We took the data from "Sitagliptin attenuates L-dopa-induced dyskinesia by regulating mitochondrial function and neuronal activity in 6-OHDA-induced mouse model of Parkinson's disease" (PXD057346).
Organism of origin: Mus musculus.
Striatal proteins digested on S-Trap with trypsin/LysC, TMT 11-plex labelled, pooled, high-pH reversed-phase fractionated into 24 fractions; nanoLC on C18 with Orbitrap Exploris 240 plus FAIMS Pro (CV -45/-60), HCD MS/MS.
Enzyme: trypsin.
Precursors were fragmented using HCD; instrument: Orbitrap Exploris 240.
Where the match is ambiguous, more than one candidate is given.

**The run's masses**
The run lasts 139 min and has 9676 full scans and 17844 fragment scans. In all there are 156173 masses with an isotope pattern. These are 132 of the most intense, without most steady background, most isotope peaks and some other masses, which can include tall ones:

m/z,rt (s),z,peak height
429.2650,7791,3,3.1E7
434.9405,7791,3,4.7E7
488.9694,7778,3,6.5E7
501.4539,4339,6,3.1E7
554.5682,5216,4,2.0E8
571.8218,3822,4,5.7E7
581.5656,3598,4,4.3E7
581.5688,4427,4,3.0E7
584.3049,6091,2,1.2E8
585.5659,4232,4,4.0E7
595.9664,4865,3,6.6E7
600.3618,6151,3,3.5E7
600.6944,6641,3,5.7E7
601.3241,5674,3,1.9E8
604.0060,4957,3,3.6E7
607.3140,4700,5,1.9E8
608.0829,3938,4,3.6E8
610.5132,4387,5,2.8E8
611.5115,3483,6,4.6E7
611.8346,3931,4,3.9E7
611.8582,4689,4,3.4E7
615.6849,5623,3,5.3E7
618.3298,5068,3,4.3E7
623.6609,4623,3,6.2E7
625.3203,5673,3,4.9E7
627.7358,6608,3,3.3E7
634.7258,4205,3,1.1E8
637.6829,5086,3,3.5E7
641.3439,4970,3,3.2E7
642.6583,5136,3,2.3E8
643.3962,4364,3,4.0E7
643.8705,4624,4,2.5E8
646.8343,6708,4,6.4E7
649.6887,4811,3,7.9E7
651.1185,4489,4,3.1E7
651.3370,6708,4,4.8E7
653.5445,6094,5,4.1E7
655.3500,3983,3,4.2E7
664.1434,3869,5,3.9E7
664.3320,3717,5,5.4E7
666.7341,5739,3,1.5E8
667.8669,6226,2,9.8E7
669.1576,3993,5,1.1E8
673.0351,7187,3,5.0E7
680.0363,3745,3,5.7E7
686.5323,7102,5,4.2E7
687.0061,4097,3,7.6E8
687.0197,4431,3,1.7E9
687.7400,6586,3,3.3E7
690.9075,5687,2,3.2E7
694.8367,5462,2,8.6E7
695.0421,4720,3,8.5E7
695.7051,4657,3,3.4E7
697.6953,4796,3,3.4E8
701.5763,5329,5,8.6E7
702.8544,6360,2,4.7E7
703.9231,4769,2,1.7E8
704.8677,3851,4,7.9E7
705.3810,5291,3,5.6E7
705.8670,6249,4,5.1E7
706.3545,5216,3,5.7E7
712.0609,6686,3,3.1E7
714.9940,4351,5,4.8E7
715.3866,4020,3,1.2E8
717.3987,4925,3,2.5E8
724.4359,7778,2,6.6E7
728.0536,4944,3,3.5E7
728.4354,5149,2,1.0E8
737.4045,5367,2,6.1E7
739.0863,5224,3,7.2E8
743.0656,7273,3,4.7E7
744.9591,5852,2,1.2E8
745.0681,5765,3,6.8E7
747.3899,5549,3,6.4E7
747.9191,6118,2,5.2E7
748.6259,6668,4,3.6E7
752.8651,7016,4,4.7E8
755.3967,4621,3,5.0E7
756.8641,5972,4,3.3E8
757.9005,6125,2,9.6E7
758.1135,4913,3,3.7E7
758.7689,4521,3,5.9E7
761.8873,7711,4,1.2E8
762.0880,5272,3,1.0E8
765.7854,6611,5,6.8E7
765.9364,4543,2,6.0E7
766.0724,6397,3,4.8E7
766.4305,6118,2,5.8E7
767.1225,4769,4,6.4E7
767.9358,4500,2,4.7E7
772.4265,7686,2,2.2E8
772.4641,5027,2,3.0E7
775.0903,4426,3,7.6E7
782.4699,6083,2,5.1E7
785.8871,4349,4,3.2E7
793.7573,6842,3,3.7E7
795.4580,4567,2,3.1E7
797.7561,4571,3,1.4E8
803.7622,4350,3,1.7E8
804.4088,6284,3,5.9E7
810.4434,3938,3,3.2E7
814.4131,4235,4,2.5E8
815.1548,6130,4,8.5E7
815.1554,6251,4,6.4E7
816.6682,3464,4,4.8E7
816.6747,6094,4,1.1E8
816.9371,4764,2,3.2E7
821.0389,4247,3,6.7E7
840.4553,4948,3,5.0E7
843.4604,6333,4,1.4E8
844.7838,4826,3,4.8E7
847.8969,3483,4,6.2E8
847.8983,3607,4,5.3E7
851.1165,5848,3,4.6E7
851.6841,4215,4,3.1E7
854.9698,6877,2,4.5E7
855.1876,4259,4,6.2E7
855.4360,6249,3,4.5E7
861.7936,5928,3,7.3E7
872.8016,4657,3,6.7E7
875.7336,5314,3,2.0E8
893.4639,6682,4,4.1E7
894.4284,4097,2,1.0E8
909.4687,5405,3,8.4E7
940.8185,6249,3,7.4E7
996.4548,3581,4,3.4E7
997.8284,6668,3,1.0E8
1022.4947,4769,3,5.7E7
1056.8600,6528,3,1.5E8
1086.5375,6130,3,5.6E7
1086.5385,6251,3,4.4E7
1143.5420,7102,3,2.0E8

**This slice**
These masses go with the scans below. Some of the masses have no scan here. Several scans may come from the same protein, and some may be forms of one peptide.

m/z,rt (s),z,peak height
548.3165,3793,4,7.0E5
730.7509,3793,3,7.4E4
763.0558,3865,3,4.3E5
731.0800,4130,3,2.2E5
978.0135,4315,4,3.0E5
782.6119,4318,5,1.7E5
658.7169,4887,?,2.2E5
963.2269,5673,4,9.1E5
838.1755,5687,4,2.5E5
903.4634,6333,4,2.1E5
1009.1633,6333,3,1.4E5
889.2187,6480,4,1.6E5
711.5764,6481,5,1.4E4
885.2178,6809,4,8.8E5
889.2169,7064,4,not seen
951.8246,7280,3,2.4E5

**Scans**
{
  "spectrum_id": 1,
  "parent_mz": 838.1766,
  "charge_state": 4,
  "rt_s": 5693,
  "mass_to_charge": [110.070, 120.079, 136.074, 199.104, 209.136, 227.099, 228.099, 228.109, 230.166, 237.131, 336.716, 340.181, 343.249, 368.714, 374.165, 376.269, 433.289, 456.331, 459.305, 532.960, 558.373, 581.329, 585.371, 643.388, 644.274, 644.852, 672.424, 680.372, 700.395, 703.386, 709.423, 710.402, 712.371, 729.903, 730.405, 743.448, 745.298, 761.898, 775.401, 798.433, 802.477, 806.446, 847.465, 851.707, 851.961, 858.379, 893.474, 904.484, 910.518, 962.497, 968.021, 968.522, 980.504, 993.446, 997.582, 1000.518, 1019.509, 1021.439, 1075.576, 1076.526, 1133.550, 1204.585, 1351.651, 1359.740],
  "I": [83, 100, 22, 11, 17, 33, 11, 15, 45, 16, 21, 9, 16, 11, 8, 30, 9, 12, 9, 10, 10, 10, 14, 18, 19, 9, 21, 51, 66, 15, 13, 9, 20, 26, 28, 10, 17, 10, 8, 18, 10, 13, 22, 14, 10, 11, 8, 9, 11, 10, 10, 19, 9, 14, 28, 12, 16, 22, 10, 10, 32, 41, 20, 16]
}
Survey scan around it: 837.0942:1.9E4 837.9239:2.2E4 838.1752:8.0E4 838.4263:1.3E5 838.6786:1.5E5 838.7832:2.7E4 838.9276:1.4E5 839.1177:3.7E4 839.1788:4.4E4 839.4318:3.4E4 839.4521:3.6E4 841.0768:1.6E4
Matched peaks:
| m/z | ion |
|---|---|
| 110.070 | H immonium |
| 120.079 | F immonium |
| 136.074 | Y immonium |
| 199.104 | int PE-28 |
| 209.136 | int HV-28 |
| 227.099 | int PE |
| 230.166 | whole tag |
| 237.131 | int HV |
| 336.716 | y4-64^2+ |
| 340.181 | int PEI |
| 343.249 | b1 |
| 368.714 | y4^2+ |
| 374.165 | int FPE |
| 376.269 | y1 |
| 456.331 | b2 |
| 585.371 | b3 |
| 672.424 | y4-64 |
| 680.372 | y10-64^2+ |
| 700.395 | b4 |
| 712.371 | y10^2+ |
| 729.903 | y11-64^2+ |
| 730.405 | y11-64^2+ iso1 |
| 761.898 | y11^2+ |
| 847.465 | b5 |
| 904.484 | b6 |
| 997.582 | y7-64 |
| 1019.509 | b7 |
| 1076.526 | b8 |
| 1133.550 | b9 |
| 1204.585 | b10 |
| 1351.651 | b11 |
| 1359.740 | y10-64 |
Best candidate: (tmt)-LLEDFGDGGAFPEIHVAQYPLDM(ox)GRK(tmt), 0.99
Source protein: SNW domain-containing protein 1 (Snw1, Q9CSN1)

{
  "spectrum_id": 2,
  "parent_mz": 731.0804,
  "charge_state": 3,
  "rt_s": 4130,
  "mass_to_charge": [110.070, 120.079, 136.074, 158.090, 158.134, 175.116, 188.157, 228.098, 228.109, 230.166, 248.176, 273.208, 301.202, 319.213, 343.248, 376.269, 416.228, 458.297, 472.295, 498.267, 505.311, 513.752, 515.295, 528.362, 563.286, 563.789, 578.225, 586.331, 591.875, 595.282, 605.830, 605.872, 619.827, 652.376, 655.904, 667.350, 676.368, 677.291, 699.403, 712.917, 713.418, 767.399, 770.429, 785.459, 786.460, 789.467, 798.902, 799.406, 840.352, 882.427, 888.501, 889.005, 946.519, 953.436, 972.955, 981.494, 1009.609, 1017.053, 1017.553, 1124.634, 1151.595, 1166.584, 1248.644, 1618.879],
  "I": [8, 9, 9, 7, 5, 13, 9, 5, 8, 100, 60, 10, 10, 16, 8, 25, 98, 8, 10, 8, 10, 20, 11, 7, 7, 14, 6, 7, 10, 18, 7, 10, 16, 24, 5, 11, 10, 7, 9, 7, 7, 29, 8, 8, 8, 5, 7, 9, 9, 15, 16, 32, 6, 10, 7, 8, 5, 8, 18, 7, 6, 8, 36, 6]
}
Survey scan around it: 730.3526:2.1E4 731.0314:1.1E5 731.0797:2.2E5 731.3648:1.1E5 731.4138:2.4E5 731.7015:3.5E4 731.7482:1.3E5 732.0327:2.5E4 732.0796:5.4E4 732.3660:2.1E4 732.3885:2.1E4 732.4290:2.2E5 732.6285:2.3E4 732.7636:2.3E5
Matched peaks:
| m/z | ion |
|---|---|
| 120.079 | F immonium |
| 230.166 | whole tag |
| 273.208 | a1 |
| 301.202 | b1 |
| 376.269 | y1 |
| 416.228 | b2 |
| 472.295 | b5^2+ |
| 498.267 | b3-17 |
| 505.311 | y2 |
| 515.295 | b3 |
| 528.362 | int VAK(tmt) |
| 586.331 | b4 |
| 605.872 | b8^2+ |
| 652.376 | y3 |
| 712.917 | b10^2+ |
| 713.418 | b10^2+ iso1 |
| 767.399 | y4 |
| 770.429 | b11^2+ |
| 882.427 | y5 |
| 888.501 | y12^2+ |
| 889.005 | y12^2+ iso1 |
| 981.494 | y6 |
| 1151.595 | y8 |
| 1248.644 | y9 |
Best candidate: (tmt)-AN(deam)VAK(tmt)PGLVDDFEK(tmt), 0.99
Source protein: ATP synthase peripheral stalk subunit d, mitochondrial (Atp5pd, Q9DCX2)

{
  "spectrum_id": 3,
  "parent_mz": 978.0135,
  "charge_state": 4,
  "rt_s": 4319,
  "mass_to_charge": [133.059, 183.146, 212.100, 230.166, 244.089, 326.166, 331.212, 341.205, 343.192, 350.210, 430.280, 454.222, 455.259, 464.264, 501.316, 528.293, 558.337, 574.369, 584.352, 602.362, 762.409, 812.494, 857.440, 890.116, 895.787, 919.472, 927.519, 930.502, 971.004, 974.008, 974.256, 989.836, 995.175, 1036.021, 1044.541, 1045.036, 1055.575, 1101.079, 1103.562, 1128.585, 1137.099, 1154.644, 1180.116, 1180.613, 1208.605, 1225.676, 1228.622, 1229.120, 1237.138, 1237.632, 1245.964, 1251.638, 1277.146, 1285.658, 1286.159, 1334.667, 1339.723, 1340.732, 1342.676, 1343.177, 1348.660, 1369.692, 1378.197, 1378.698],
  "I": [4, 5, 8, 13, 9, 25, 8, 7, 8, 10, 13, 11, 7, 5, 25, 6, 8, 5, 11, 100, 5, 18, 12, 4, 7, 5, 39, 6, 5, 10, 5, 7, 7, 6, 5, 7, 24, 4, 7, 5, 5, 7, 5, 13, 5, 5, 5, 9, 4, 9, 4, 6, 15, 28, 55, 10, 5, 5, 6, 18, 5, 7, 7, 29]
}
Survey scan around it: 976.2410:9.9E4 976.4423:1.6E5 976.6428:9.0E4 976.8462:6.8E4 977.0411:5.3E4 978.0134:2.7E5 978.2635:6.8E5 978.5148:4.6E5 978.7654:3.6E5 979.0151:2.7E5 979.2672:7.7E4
Matched peaks:
| m/z | ion |
|---|---|
| 212.100 | int NP |
| 230.166 | whole tag |
| 244.089 | int N(deam)Q |
| 326.166 | int PLN(deam) |
| 331.212 | b1 |
| 430.280 | b2 |
| 454.222 | int PLN(deam)Q |
| 501.316 | b3 |
| 574.369 | a4 |
| 584.352 | b4-18 |
| 602.362 | b4 |
| 762.409 | y4 |
| 812.494 | b6 |
| 857.440 | y21^3+ |
| 927.519 | b7 |
| 971.004 | y15^2+ |
| 1036.021 | y16-17^2+ |
| 1044.541 | y16^2+ |
| 1045.036 | y16^2+ iso1 |
| 1055.575 | b8 |
| 1101.079 | y17^2+ |
| 1154.644 | b9 |
| 1180.116 | y19^2+ |
| 1180.613 | y19^2+ iso1 |
| 1225.676 | b10 |
| 1228.622 | y20-17^2+ |
| 1229.120 | y20-17^2+ iso1 |
| 1237.138 | y20^2+ |
| 1237.632 | y20^2+ iso1 |
| 1277.146 | y21-17^2+ |
| 1285.658 | y21^2+ |
| 1286.159 | y21^2+ iso1 |
| 1339.723 | b11 |
| 1340.732 | b11 iso1 |
| 1342.676 | y22^2+ |
| 1343.177 | y22^2+ iso1 |
| 1369.692 | y23-17^2+ |
| 1378.197 | y23^2+ |
Best candidate: (tmt)-TVATPLN(deam)QVANPNSAIFGGARPREEVVQK(tmt)EQE, 0.99
Source protein: Eukaryotic translation initiation factor 4H (Eif4h, Q9WUK2)

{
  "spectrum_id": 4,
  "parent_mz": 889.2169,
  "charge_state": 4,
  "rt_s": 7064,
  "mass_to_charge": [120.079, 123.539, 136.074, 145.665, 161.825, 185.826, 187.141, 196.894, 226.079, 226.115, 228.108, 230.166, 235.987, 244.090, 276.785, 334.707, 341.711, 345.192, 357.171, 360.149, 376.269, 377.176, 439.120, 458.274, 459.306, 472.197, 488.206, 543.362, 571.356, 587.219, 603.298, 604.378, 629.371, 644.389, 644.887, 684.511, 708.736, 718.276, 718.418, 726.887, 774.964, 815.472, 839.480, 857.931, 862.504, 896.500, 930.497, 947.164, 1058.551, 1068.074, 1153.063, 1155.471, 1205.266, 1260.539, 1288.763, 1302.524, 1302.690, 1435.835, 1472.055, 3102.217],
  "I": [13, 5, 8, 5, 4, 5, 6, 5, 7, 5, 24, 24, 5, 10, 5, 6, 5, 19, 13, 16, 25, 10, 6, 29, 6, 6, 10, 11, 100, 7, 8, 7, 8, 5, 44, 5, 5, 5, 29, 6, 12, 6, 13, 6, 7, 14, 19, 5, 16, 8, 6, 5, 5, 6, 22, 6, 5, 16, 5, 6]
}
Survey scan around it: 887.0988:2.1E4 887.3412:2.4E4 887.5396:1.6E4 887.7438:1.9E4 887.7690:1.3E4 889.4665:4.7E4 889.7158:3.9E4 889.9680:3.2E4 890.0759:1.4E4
Matched peaks:
| m/z | ion |
|---|---|
| 120.079 | F immonium |
| 230.166 | whole tag |
| 244.090 | int DQ |
| 345.192 | b1 |
| 357.171 | int LNE |
| 360.149 | int PFD |
| 376.269 | y1 |
| 458.274 | b2 |
| 459.306 | int TK(tmt) |
| 472.197 | int DLNE |
| 488.206 | int PFDQ |
| 543.362 | a3 |
| 571.356 | b3 |
| 604.378 | y3 |
| 644.887 | y7^2+ |
| 718.418 | y8^2+ |
| 774.964 | y9^2+ |
| 815.472 | b5 |
| 839.480 | y10^2+ |
| 896.500 | y11^2+ |
| 930.497 | b6 |
| 1058.551 | b7 |
| 1068.074 | y14^2+ |
| 1288.763 | y7 |
| 1435.835 | y8 |
Best candidate: (tmt)-N(deam)IIPFDQM(ox)TIDDLNEIFPETK(tmt)LDK(tmt), 0.99
Source protein: ATP synthase peripheral stalk subunit d, mitochondrial (Atp5pd, Q9DCX2)

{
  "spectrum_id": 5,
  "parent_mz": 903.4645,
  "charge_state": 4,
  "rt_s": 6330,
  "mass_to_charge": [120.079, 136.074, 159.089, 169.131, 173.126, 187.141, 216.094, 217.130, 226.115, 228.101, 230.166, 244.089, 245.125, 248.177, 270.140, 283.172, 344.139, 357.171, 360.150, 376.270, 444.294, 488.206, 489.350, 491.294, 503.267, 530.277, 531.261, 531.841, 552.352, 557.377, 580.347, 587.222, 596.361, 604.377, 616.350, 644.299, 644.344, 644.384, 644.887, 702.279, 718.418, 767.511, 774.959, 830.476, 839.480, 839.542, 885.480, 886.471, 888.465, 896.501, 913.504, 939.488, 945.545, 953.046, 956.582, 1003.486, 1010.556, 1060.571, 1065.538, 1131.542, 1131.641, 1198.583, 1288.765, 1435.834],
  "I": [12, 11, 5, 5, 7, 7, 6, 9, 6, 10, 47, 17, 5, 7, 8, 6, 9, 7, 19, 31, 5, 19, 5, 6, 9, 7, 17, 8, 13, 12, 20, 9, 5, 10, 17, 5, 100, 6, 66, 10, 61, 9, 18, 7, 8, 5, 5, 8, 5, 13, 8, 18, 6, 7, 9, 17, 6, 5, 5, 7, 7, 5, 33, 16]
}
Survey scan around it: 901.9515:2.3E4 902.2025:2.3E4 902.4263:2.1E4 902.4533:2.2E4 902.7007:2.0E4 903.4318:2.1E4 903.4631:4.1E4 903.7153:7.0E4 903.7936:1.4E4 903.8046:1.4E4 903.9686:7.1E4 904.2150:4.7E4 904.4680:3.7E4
Against scan 4, this peptide measures about 56.99 Da heavier. The peaks in common include that scan's y3, y7, y7^2+, y8, y8^2+, y9^2+, y10^2+ and y11^2+.
Matched peaks:
| m/z | ion |
|---|---|
| 120.079 | F immonium |
| 216.094 | int DQ-28 |
| 217.130 | int PF-28 |
| 230.166 | whole tag |
| 244.089 | int DQ |
| 245.125 | int PF |
| 344.139 | int IDD |
| 357.171 | int LNE |
| 360.150 | int PFD |
| 376.270 | y1 |
| 488.206 | int PFDQ |
| 491.294 | y2 |
| 503.267 | a4 |
| 531.261 | b4 |
| 531.841 | y5^2+ |
| 580.347 | b5-64 |
| 596.361 | y6^2+ |
| 604.377 | y3 |
| 616.350 | a5 |
| 644.344 | b5 |
| 644.887 | y7^2+ |
| 718.418 | y8^2+ |
| 774.959 | y9^2+ |
| 830.476 | y10-18^2+ |
| 839.480 | y10^2+ |
| 888.465 | b7 |
| 896.501 | y11^2+ |
| 913.504 | int PETK(tmt)LD |
| 939.488 | b8-64 |
| 953.046 | y12^2+ |
| 1003.486 | b8 |
| 1010.556 | y13^2+ |
| 1131.542 | b9 |
| 1198.583 | b10-64 |
| 1288.765 | y7 |
| 1435.834 | y8 |
Best candidate: M(ox)RNIIPFDQMTIDDLNEIFPETK(tmt)LDK(tmt), 0.99
Source protein: ATP synthase peripheral stalk subunit d, mitochondrial (Atp5pd, Q9DCX2)

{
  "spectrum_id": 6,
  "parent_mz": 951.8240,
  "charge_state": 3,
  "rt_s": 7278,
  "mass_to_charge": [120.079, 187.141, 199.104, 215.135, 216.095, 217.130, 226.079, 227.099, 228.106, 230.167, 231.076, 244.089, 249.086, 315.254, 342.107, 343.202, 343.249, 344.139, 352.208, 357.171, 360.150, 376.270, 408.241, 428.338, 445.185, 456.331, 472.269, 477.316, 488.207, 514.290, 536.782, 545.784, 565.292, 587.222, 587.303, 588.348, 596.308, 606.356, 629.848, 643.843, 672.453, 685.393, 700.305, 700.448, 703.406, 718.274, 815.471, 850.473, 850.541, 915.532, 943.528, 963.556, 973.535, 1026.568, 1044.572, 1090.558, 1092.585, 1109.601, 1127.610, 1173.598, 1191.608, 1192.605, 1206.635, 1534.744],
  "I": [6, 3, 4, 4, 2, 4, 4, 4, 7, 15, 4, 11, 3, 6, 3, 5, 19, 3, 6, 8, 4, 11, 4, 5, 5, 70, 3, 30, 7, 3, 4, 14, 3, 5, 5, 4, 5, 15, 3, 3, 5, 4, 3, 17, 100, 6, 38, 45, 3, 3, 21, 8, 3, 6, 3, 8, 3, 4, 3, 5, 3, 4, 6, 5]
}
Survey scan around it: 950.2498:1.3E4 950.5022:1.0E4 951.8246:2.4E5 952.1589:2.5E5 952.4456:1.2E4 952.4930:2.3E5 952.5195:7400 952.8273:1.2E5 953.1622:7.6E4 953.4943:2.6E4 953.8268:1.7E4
Matched peaks:
| m/z | ion |
|---|---|
| 120.079 | F immonium |
| 187.141 | int TI-28 |
| 199.104 | int PE-28 |
| 215.135 | int TI |
| 216.095 | int DQ-28 |
| 227.099 | int PE |
| 230.167 | whole tag |
| 231.076 | int M(ox)T-18 |
| 244.089 | int DQ |
| 249.086 | int M(ox)T |
| 315.254 | a1 |
| 343.202 | y4-18^2+ |
| 343.249 | b1 |
| 344.139 | int IDD |
| 352.208 | y4^2+ |
| 357.171 | int LNE |
| 360.150 | int PFD |
| 376.270 | y1 |
| 428.338 | a2 |
| 445.185 | int TIDD |
| 456.331 | b2 |
| 477.316 | y2 |
| 488.207 | int PFDQ |
| 588.348 | y3-18 |
| 606.356 | y3 |
| 672.453 | a4 |
| 685.393 | y4-18 |
| 700.448 | b4 |
| 703.406 | y4 |
| 815.471 | b5 |
| 850.473 | y5 |
| 915.532 | a6 |
| 943.528 | b6 |
| 963.556 | y6 |
| 1026.568 | b7-64 |
| 1090.558 | b7 |
| 1127.610 | b8-64 |
| 1173.598 | b8-18 |
| 1191.608 | b8 |
| 1192.605 | b8 iso1 |
| 1206.635 | y8 |
| 1534.744 | b11 |
Best candidate: (tmt)-IIPFDQM(ox)TIDDLNEIFPETK(tmt), 0.99
Source protein: ATP synthase peripheral stalk subunit d, mitochondrial (Atp5pd, Q9DCX2)

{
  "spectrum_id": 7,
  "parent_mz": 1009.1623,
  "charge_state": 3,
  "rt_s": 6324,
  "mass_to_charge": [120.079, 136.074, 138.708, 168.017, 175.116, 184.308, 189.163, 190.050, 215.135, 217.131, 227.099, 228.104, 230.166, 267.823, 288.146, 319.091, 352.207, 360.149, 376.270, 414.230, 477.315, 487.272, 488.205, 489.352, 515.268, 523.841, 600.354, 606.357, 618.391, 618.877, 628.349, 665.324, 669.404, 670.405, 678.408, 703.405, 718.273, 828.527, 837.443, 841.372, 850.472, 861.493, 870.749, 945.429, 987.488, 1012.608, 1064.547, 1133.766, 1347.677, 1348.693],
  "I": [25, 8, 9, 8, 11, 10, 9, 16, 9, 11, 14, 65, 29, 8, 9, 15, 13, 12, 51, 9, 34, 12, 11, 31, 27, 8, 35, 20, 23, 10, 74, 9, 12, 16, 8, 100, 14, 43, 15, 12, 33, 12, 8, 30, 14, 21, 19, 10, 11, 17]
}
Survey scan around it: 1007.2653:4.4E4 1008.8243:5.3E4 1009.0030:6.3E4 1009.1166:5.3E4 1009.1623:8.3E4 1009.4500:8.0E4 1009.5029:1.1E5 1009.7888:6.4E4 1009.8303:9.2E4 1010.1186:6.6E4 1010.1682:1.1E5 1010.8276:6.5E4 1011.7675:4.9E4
Relative to scan 6, the neutral mass is about 172.01 Da heavier. Shared peaks include scan 6's y1, y2, y3, y4, y4^2+ and y5. Moved by the same mass: that scan's b1 to 515.268 (b4 here), b2 to 628.349 (b5 here), b5 to 987.488 (b8 here).
Matched peaks:
| m/z | ion |
|---|---|
| 120.079 | F immonium |
| 230.166 | whole tag |
| 288.146 | b2 |
| 352.207 | y4^2+ |
| 360.149 | int PFD |
| 376.270 | y1 |
| 477.315 | y2 |
| 487.272 | a4 |
| 488.205 | int PFDQ |
| 515.268 | b4 |
| 600.354 | a5 |
| 606.357 | y3 |
| 628.349 | b5 |
| 703.405 | y4 |
| 850.472 | y5 |
| 987.488 | b8 |
Best candidate: MRNIIPFDQM(ox)TIDDLNEIFPETK(tmt), 0.90
Source protein: ATP synthase peripheral stalk subunit d, mitochondrial (Atp5pd, Q9DCX2)

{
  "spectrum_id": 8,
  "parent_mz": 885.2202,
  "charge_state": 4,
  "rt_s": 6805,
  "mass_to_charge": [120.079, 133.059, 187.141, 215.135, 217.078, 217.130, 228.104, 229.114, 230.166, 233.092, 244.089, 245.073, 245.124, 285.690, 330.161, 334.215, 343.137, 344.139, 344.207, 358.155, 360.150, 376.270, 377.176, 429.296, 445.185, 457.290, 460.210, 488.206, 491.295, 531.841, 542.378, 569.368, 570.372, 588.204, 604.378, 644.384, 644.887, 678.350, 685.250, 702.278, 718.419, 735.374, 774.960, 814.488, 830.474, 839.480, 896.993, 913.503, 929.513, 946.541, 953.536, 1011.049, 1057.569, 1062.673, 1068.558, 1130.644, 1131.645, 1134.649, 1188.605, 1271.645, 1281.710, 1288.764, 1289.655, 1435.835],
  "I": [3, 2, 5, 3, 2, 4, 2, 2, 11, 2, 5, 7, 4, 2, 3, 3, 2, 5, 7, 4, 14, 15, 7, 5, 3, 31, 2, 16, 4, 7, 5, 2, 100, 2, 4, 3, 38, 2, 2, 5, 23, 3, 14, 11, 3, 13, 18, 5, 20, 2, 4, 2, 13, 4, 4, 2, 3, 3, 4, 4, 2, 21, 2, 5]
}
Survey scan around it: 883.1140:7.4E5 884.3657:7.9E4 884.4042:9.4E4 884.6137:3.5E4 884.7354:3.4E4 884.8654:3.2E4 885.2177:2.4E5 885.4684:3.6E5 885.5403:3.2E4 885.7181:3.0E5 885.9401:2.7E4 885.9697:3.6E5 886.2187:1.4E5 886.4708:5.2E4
Against scan 4, this peptide measures about 15.99 Da lighter. The peaks in common include scan 4's y1, y3, y7, y7^2+, y8, y8^2+, y9^2+ and y10^2+.
Matched peaks:
| m/z | ion |
|---|---|
| 120.079 | F immonium |
| 187.141 | int TI-28 |
| 215.135 | int TI |
| 217.078 | int N(deam)E-28 |
| 217.130 | int PF-28 |
| 229.114 | int ID |
| 230.166 | whole tag |
| 233.092 | int MT |
| 244.089 | int DQ |
| 245.073 | int N(deam)E |
| 245.124 | int PF |
| 330.161 | int TID |
| 344.139 | int IDD |
| 344.207 | b1 |
| 358.155 | int LN(deam)E |
| 360.150 | int PFD |
| 376.270 | y1 |
| 429.296 | a2 |
| 445.185 | int TIDD |
| 457.290 | b2 |
| 488.206 | int PFDQ |
| 491.295 | y2 |
| 531.841 | y5^2+ |
| 542.378 | a3 |
| 570.372 | b3 |
| 604.378 | y3 |
| 644.887 | y7^2+ |
| 718.419 | y8^2+ |
| 774.960 | y9^2+ |
| 814.488 | b5 |
| 830.474 | y10-18^2+ |
| 839.480 | y10^2+ |
| 896.993 | y11^2+ |
| 913.503 | int PETK(tmt)LD |
| 929.513 | b6 |
| 953.536 | y12^2+ |
| 1011.049 | y13^2+ |
| 1057.569 | b7 |
| 1062.673 | y5 |
| 1068.558 | y14^2+ |
| 1188.605 | b8 |
| 1271.645 | b9-18 |
| 1288.764 | y7 |
| 1289.655 | b9 |
| 1435.835 | y8 |
Best candidate: (tmt)-NIIPFDQMTIDDLN(deam)EIFPETK(tmt)LDK(tmt), 0.98
Source protein: ATP synthase peripheral stalk subunit d, mitochondrial (Atp5pd, Q9DCX2)

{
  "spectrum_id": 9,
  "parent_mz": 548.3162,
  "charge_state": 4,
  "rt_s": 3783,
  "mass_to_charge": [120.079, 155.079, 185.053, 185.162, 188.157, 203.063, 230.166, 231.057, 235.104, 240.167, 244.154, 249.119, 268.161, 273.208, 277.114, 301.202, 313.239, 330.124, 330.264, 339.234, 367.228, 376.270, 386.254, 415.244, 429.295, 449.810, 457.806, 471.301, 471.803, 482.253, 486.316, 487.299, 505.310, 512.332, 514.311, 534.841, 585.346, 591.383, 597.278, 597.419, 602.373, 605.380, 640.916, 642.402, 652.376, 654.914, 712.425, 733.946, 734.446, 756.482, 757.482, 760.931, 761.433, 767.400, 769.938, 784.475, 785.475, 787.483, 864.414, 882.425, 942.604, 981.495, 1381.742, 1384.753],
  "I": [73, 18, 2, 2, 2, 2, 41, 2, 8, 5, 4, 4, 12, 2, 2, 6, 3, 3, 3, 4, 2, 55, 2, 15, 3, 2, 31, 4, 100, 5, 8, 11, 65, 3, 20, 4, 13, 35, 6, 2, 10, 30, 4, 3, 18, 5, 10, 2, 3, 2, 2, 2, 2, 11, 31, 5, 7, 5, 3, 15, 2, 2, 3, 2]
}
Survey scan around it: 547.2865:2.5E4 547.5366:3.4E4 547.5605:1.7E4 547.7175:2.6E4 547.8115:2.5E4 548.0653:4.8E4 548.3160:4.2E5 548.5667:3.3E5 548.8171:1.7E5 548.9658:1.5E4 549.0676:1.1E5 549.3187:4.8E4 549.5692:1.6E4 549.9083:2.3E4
Against scan 2, this peptide measures about 0.98 Da lighter. Shared peaks include scan 2's b1, y1, y2, y3, y4, y5 and y6. Moved by the same mass, divided by the ion's charge: that scan's b2 to 415.244, b3 to 514.311, b4 to 585.346, b5^2+ to 471.803, b8^2+ to 605.380.
Matched peaks:
| m/z | ion |
|---|---|
| 120.079 | F immonium |
| 155.079 | int PG |
| 203.063 | int DD-28 |
| 230.166 | whole tag |
| 231.057 | int DD |
| 244.154 | y2-18^2+ |
| 249.119 | int FE-28 |
| 268.161 | int PGL |
| 273.208 | a1 |
| 277.114 | int FE |
| 301.202 | b1 |
| 330.124 | int VDD |
| 367.228 | int PGLV |
| 376.270 | y1 |
| 415.244 | b2 |
| 429.295 | int AK(tmt) |
| 471.803 | b5^2+ |
| 482.253 | int PGLVD |
| 486.316 | a3 |
| 487.299 | y2-18 |
| 505.310 | y2 |
| 512.332 | int K(tmt)PG |
| 514.311 | b3 |
| 585.346 | b4 |
| 597.278 | int PGLVDD |
| 605.380 | b8^2+ |
| 642.402 | int NVAK(tmt) |
| 652.376 | y3 |
| 654.914 | b9^2+ |
| 712.425 | b10^2+ |
| 760.931 | b11-18^2+ |
| 761.433 | b11-18^2+ iso1 |
| 767.400 | y4 |
| 769.938 | b11^2+ |
| 864.414 | y5-18 |
| 882.425 | y5 |
| 942.604 | b5 |
| 981.495 | y6 |
Best candidate: (tmt)-ANVAK(tmt)PGLVDDFEK(tmt), 0.99
Source protein: ATP synthase peripheral stalk subunit d, mitochondrial (Atp5pd, Q9DCX2)

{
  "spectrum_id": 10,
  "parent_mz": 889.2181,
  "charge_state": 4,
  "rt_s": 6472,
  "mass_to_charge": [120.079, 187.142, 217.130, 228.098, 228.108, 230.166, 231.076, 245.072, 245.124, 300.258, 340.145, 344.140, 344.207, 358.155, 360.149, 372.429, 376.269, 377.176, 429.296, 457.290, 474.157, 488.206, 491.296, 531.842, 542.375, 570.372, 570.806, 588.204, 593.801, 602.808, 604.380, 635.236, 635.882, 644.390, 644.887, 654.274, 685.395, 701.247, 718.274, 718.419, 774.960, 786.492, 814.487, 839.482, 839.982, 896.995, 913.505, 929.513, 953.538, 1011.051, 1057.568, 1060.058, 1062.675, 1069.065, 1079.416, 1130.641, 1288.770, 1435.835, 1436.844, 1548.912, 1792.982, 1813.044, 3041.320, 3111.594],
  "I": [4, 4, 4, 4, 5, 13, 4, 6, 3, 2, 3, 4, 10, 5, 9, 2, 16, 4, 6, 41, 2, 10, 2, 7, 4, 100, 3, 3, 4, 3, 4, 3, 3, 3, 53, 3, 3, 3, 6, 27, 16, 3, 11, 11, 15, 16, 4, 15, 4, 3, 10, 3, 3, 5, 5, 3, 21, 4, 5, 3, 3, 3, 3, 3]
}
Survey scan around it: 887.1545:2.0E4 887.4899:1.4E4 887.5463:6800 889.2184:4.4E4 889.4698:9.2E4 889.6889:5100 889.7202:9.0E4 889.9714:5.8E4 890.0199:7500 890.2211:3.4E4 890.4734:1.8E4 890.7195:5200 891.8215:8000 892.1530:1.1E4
Same precursor as scan 4, but 10 min earlier. A modification may sit on another residue here, which would move the fragments between the two sites. Recurring here: scan 4's y1, y3, y7, y7^2+, y8, y8^2+, y9^2+ and y10^2+.
Matched peaks:
| m/z | ion |
|---|---|
| 120.079 | F immonium |
| 217.130 | int PF-28 |
| 230.166 | whole tag |
| 245.072 | int N(deam)E |
| 245.124 | int PF |
| 340.145 | int LN(deam)E-18 |
| 344.140 | int IDD |
| 344.207 | b1 |
| 358.155 | int LN(deam)E |
| 360.149 | int PFD |
| 376.269 | y1 |
| 429.296 | a2 |
| 457.290 | b2 |
| 488.206 | int PFDQ |
| 491.296 | y2 |
| 531.842 | y5^2+ |
| 542.375 | a3 |
| 570.372 | b3 |
| 604.380 | y3 |
| 635.236 | int PFDQM(ox) |
| 635.882 | y7-18^2+ |
| 644.887 | y7^2+ |
| 685.395 | int PETK(tmt) |
| 718.419 | y8^2+ |
| 774.960 | y9^2+ |
| 786.492 | a5 |
| 814.487 | b5 |
| 839.482 | y10^2+ |
| 839.982 | y10^2+ iso1 |
| 896.995 | y11^2+ |
| 913.505 | int PETK(tmt)LD |
| 929.513 | b6 |
| 953.538 | y12^2+ |
| 1011.051 | y13^2+ |
| 1057.568 | b7 |
| 1060.058 | y14-17^2+ |
| 1062.675 | y5 |
| 1288.770 | y7 |
| 1435.835 | y8 |
| 1436.844 | y8 iso1 |
| 1548.912 | y9 |
| 1792.982 | y11 |
Best candidate: (tmt)-NIIPFDQM(ox)TIDDLN(deam)EIFPETK(tmt)LDK(tmt), 0.99
Source protein: ATP synthase peripheral stalk subunit d, mitochondrial (Atp5pd, Q9DCX2)

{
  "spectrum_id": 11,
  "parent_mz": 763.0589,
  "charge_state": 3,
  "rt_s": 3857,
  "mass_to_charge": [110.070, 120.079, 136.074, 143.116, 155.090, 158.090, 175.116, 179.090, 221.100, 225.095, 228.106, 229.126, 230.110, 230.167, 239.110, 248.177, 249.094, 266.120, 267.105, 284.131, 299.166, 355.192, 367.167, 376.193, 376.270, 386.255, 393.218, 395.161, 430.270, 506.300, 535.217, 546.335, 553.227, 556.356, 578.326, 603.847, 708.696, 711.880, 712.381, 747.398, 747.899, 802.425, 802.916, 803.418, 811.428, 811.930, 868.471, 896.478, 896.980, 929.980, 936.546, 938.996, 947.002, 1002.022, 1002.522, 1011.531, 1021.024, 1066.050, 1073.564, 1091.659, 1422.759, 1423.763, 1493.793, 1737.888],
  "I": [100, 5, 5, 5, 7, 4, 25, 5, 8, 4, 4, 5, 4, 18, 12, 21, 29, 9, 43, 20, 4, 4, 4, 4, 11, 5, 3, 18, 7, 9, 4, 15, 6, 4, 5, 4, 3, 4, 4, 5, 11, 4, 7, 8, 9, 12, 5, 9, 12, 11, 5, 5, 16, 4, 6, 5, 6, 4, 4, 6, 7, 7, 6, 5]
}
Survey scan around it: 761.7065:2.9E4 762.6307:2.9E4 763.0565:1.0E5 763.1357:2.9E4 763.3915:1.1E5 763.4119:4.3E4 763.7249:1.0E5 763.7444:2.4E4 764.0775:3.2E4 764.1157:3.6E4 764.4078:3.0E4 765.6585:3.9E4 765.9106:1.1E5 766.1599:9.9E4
Matched peaks:
| m/z | ion |
|---|---|
| 110.070 | H immonium |
| 120.079 | F immonium |
| 158.090 | y1-17 |
| 175.116 | y1 |
| 229.126 | y2-17 |
| 230.110 | int QT |
| 230.167 | whole tag |
| 239.110 | a2 |
| 249.094 | b2-18 |
| 266.120 | int HQ |
| 267.105 | b2 |
| 299.166 | int GIQ |
| 367.167 | a3 |
| 376.193 | y3-17 |
| 393.218 | y3 |
| 395.161 | b3 |
| 506.300 | y4 |
| 535.217 | b5-18 |
| 546.335 | y7^2+ |
| 553.227 | b5 |
| 603.847 | y8^2+ |
| 711.880 | y10^2+ |
| 712.381 | y10^2+ iso1 |
| 747.398 | y11^2+ |
| 802.425 | y12-18^2+ |
| 802.916 | y12-17^2+ |
| 803.418 | y12-17^2+ iso1 |
| 811.428 | y12^2+ |
| 811.930 | y12^2+ iso1 |
| 896.478 | y14^2+ |
| 896.980 | y14^2+ iso1 |
| 947.002 | y15^2+ |
| 1002.022 | y16-18^2+ |
| 1002.522 | y16-17^2+ |
| 1091.659 | y7 |
| 1422.759 | y10 |
| 1423.763 | y10 iso1 |
| 1493.793 | y11 |
Best candidate: (ac)-SHQTGIQASEDVK(tmt)EIFAR, 0.99
Source protein: Twinfilin-1 (Twf1, Q91YR1)

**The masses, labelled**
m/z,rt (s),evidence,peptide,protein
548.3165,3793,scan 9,(tmt)-ANVAK(tmt)PGLVDDFEK(tmt),Atp5pd
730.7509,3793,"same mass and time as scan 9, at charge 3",(tmt)-ANVAK(tmt)PGLVDDFEK(tmt),Atp5pd
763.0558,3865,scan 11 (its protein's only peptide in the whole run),(ac)-SHQTGIQASEDVK(tmt)EIFAR,Twf1 (rests on one peptide)
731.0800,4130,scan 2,(tmt)-AN(deam)VAK(tmt)PGLVDDFEK(tmt),Atp5pd
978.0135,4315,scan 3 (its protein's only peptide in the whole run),(tmt)-TVATPLN(deam)QVANPNSAIFGGARPREEVVQK(tmt)EQE,Eif4h (rests on one peptide)
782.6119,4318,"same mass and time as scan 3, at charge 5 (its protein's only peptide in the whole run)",(tmt)-TVATPLN(deam)QVANPNSAIFGGARPREEVVQK(tmt)EQE,Eif4h (rests on one peptide)
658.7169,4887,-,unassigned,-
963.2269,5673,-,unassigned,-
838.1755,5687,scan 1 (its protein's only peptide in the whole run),(tmt)-LLEDFGDGGAFPEIHVAQYPLDM(ox)GRK(tmt),Snw1 (rests on one peptide)
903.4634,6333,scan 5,M(ox)RNIIPFDQMTIDDLNEIFPETK(tmt)LDK(tmt),Atp5pd
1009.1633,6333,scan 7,MRNIIPFDQM(ox)TIDDLNEIFPETK(tmt),Atp5pd
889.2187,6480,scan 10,(tmt)-NIIPFDQM(ox)TIDDLN(deam)EIFPETK(tmt)LDK(tmt),Atp5pd
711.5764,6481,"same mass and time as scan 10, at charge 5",(tmt)-NIIPFDQM(ox)TIDDLN(deam)EIFPETK(tmt)LDK(tmt),Atp5pd
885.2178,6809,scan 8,(tmt)-NIIPFDQMTIDDLN(deam)EIFPETK(tmt)LDK(tmt),Atp5pd
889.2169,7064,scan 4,(tmt)-N(deam)IIPFDQM(ox)TIDDLNEIFPETK(tmt)LDK(tmt),Atp5pd
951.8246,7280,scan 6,(tmt)-IIPFDQM(ox)TIDDLNEIFPETK(tmt),Atp5pd

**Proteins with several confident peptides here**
- Scans 2, 4, 5, 6, 7, 8, 9 and 10: 5 peptides of ATP synthase peripheral stalk subunit d, mitochondrial (Atp5pd, Q9DCX2). These scans cover residues 59-72 and 122-147 of its 161 residues.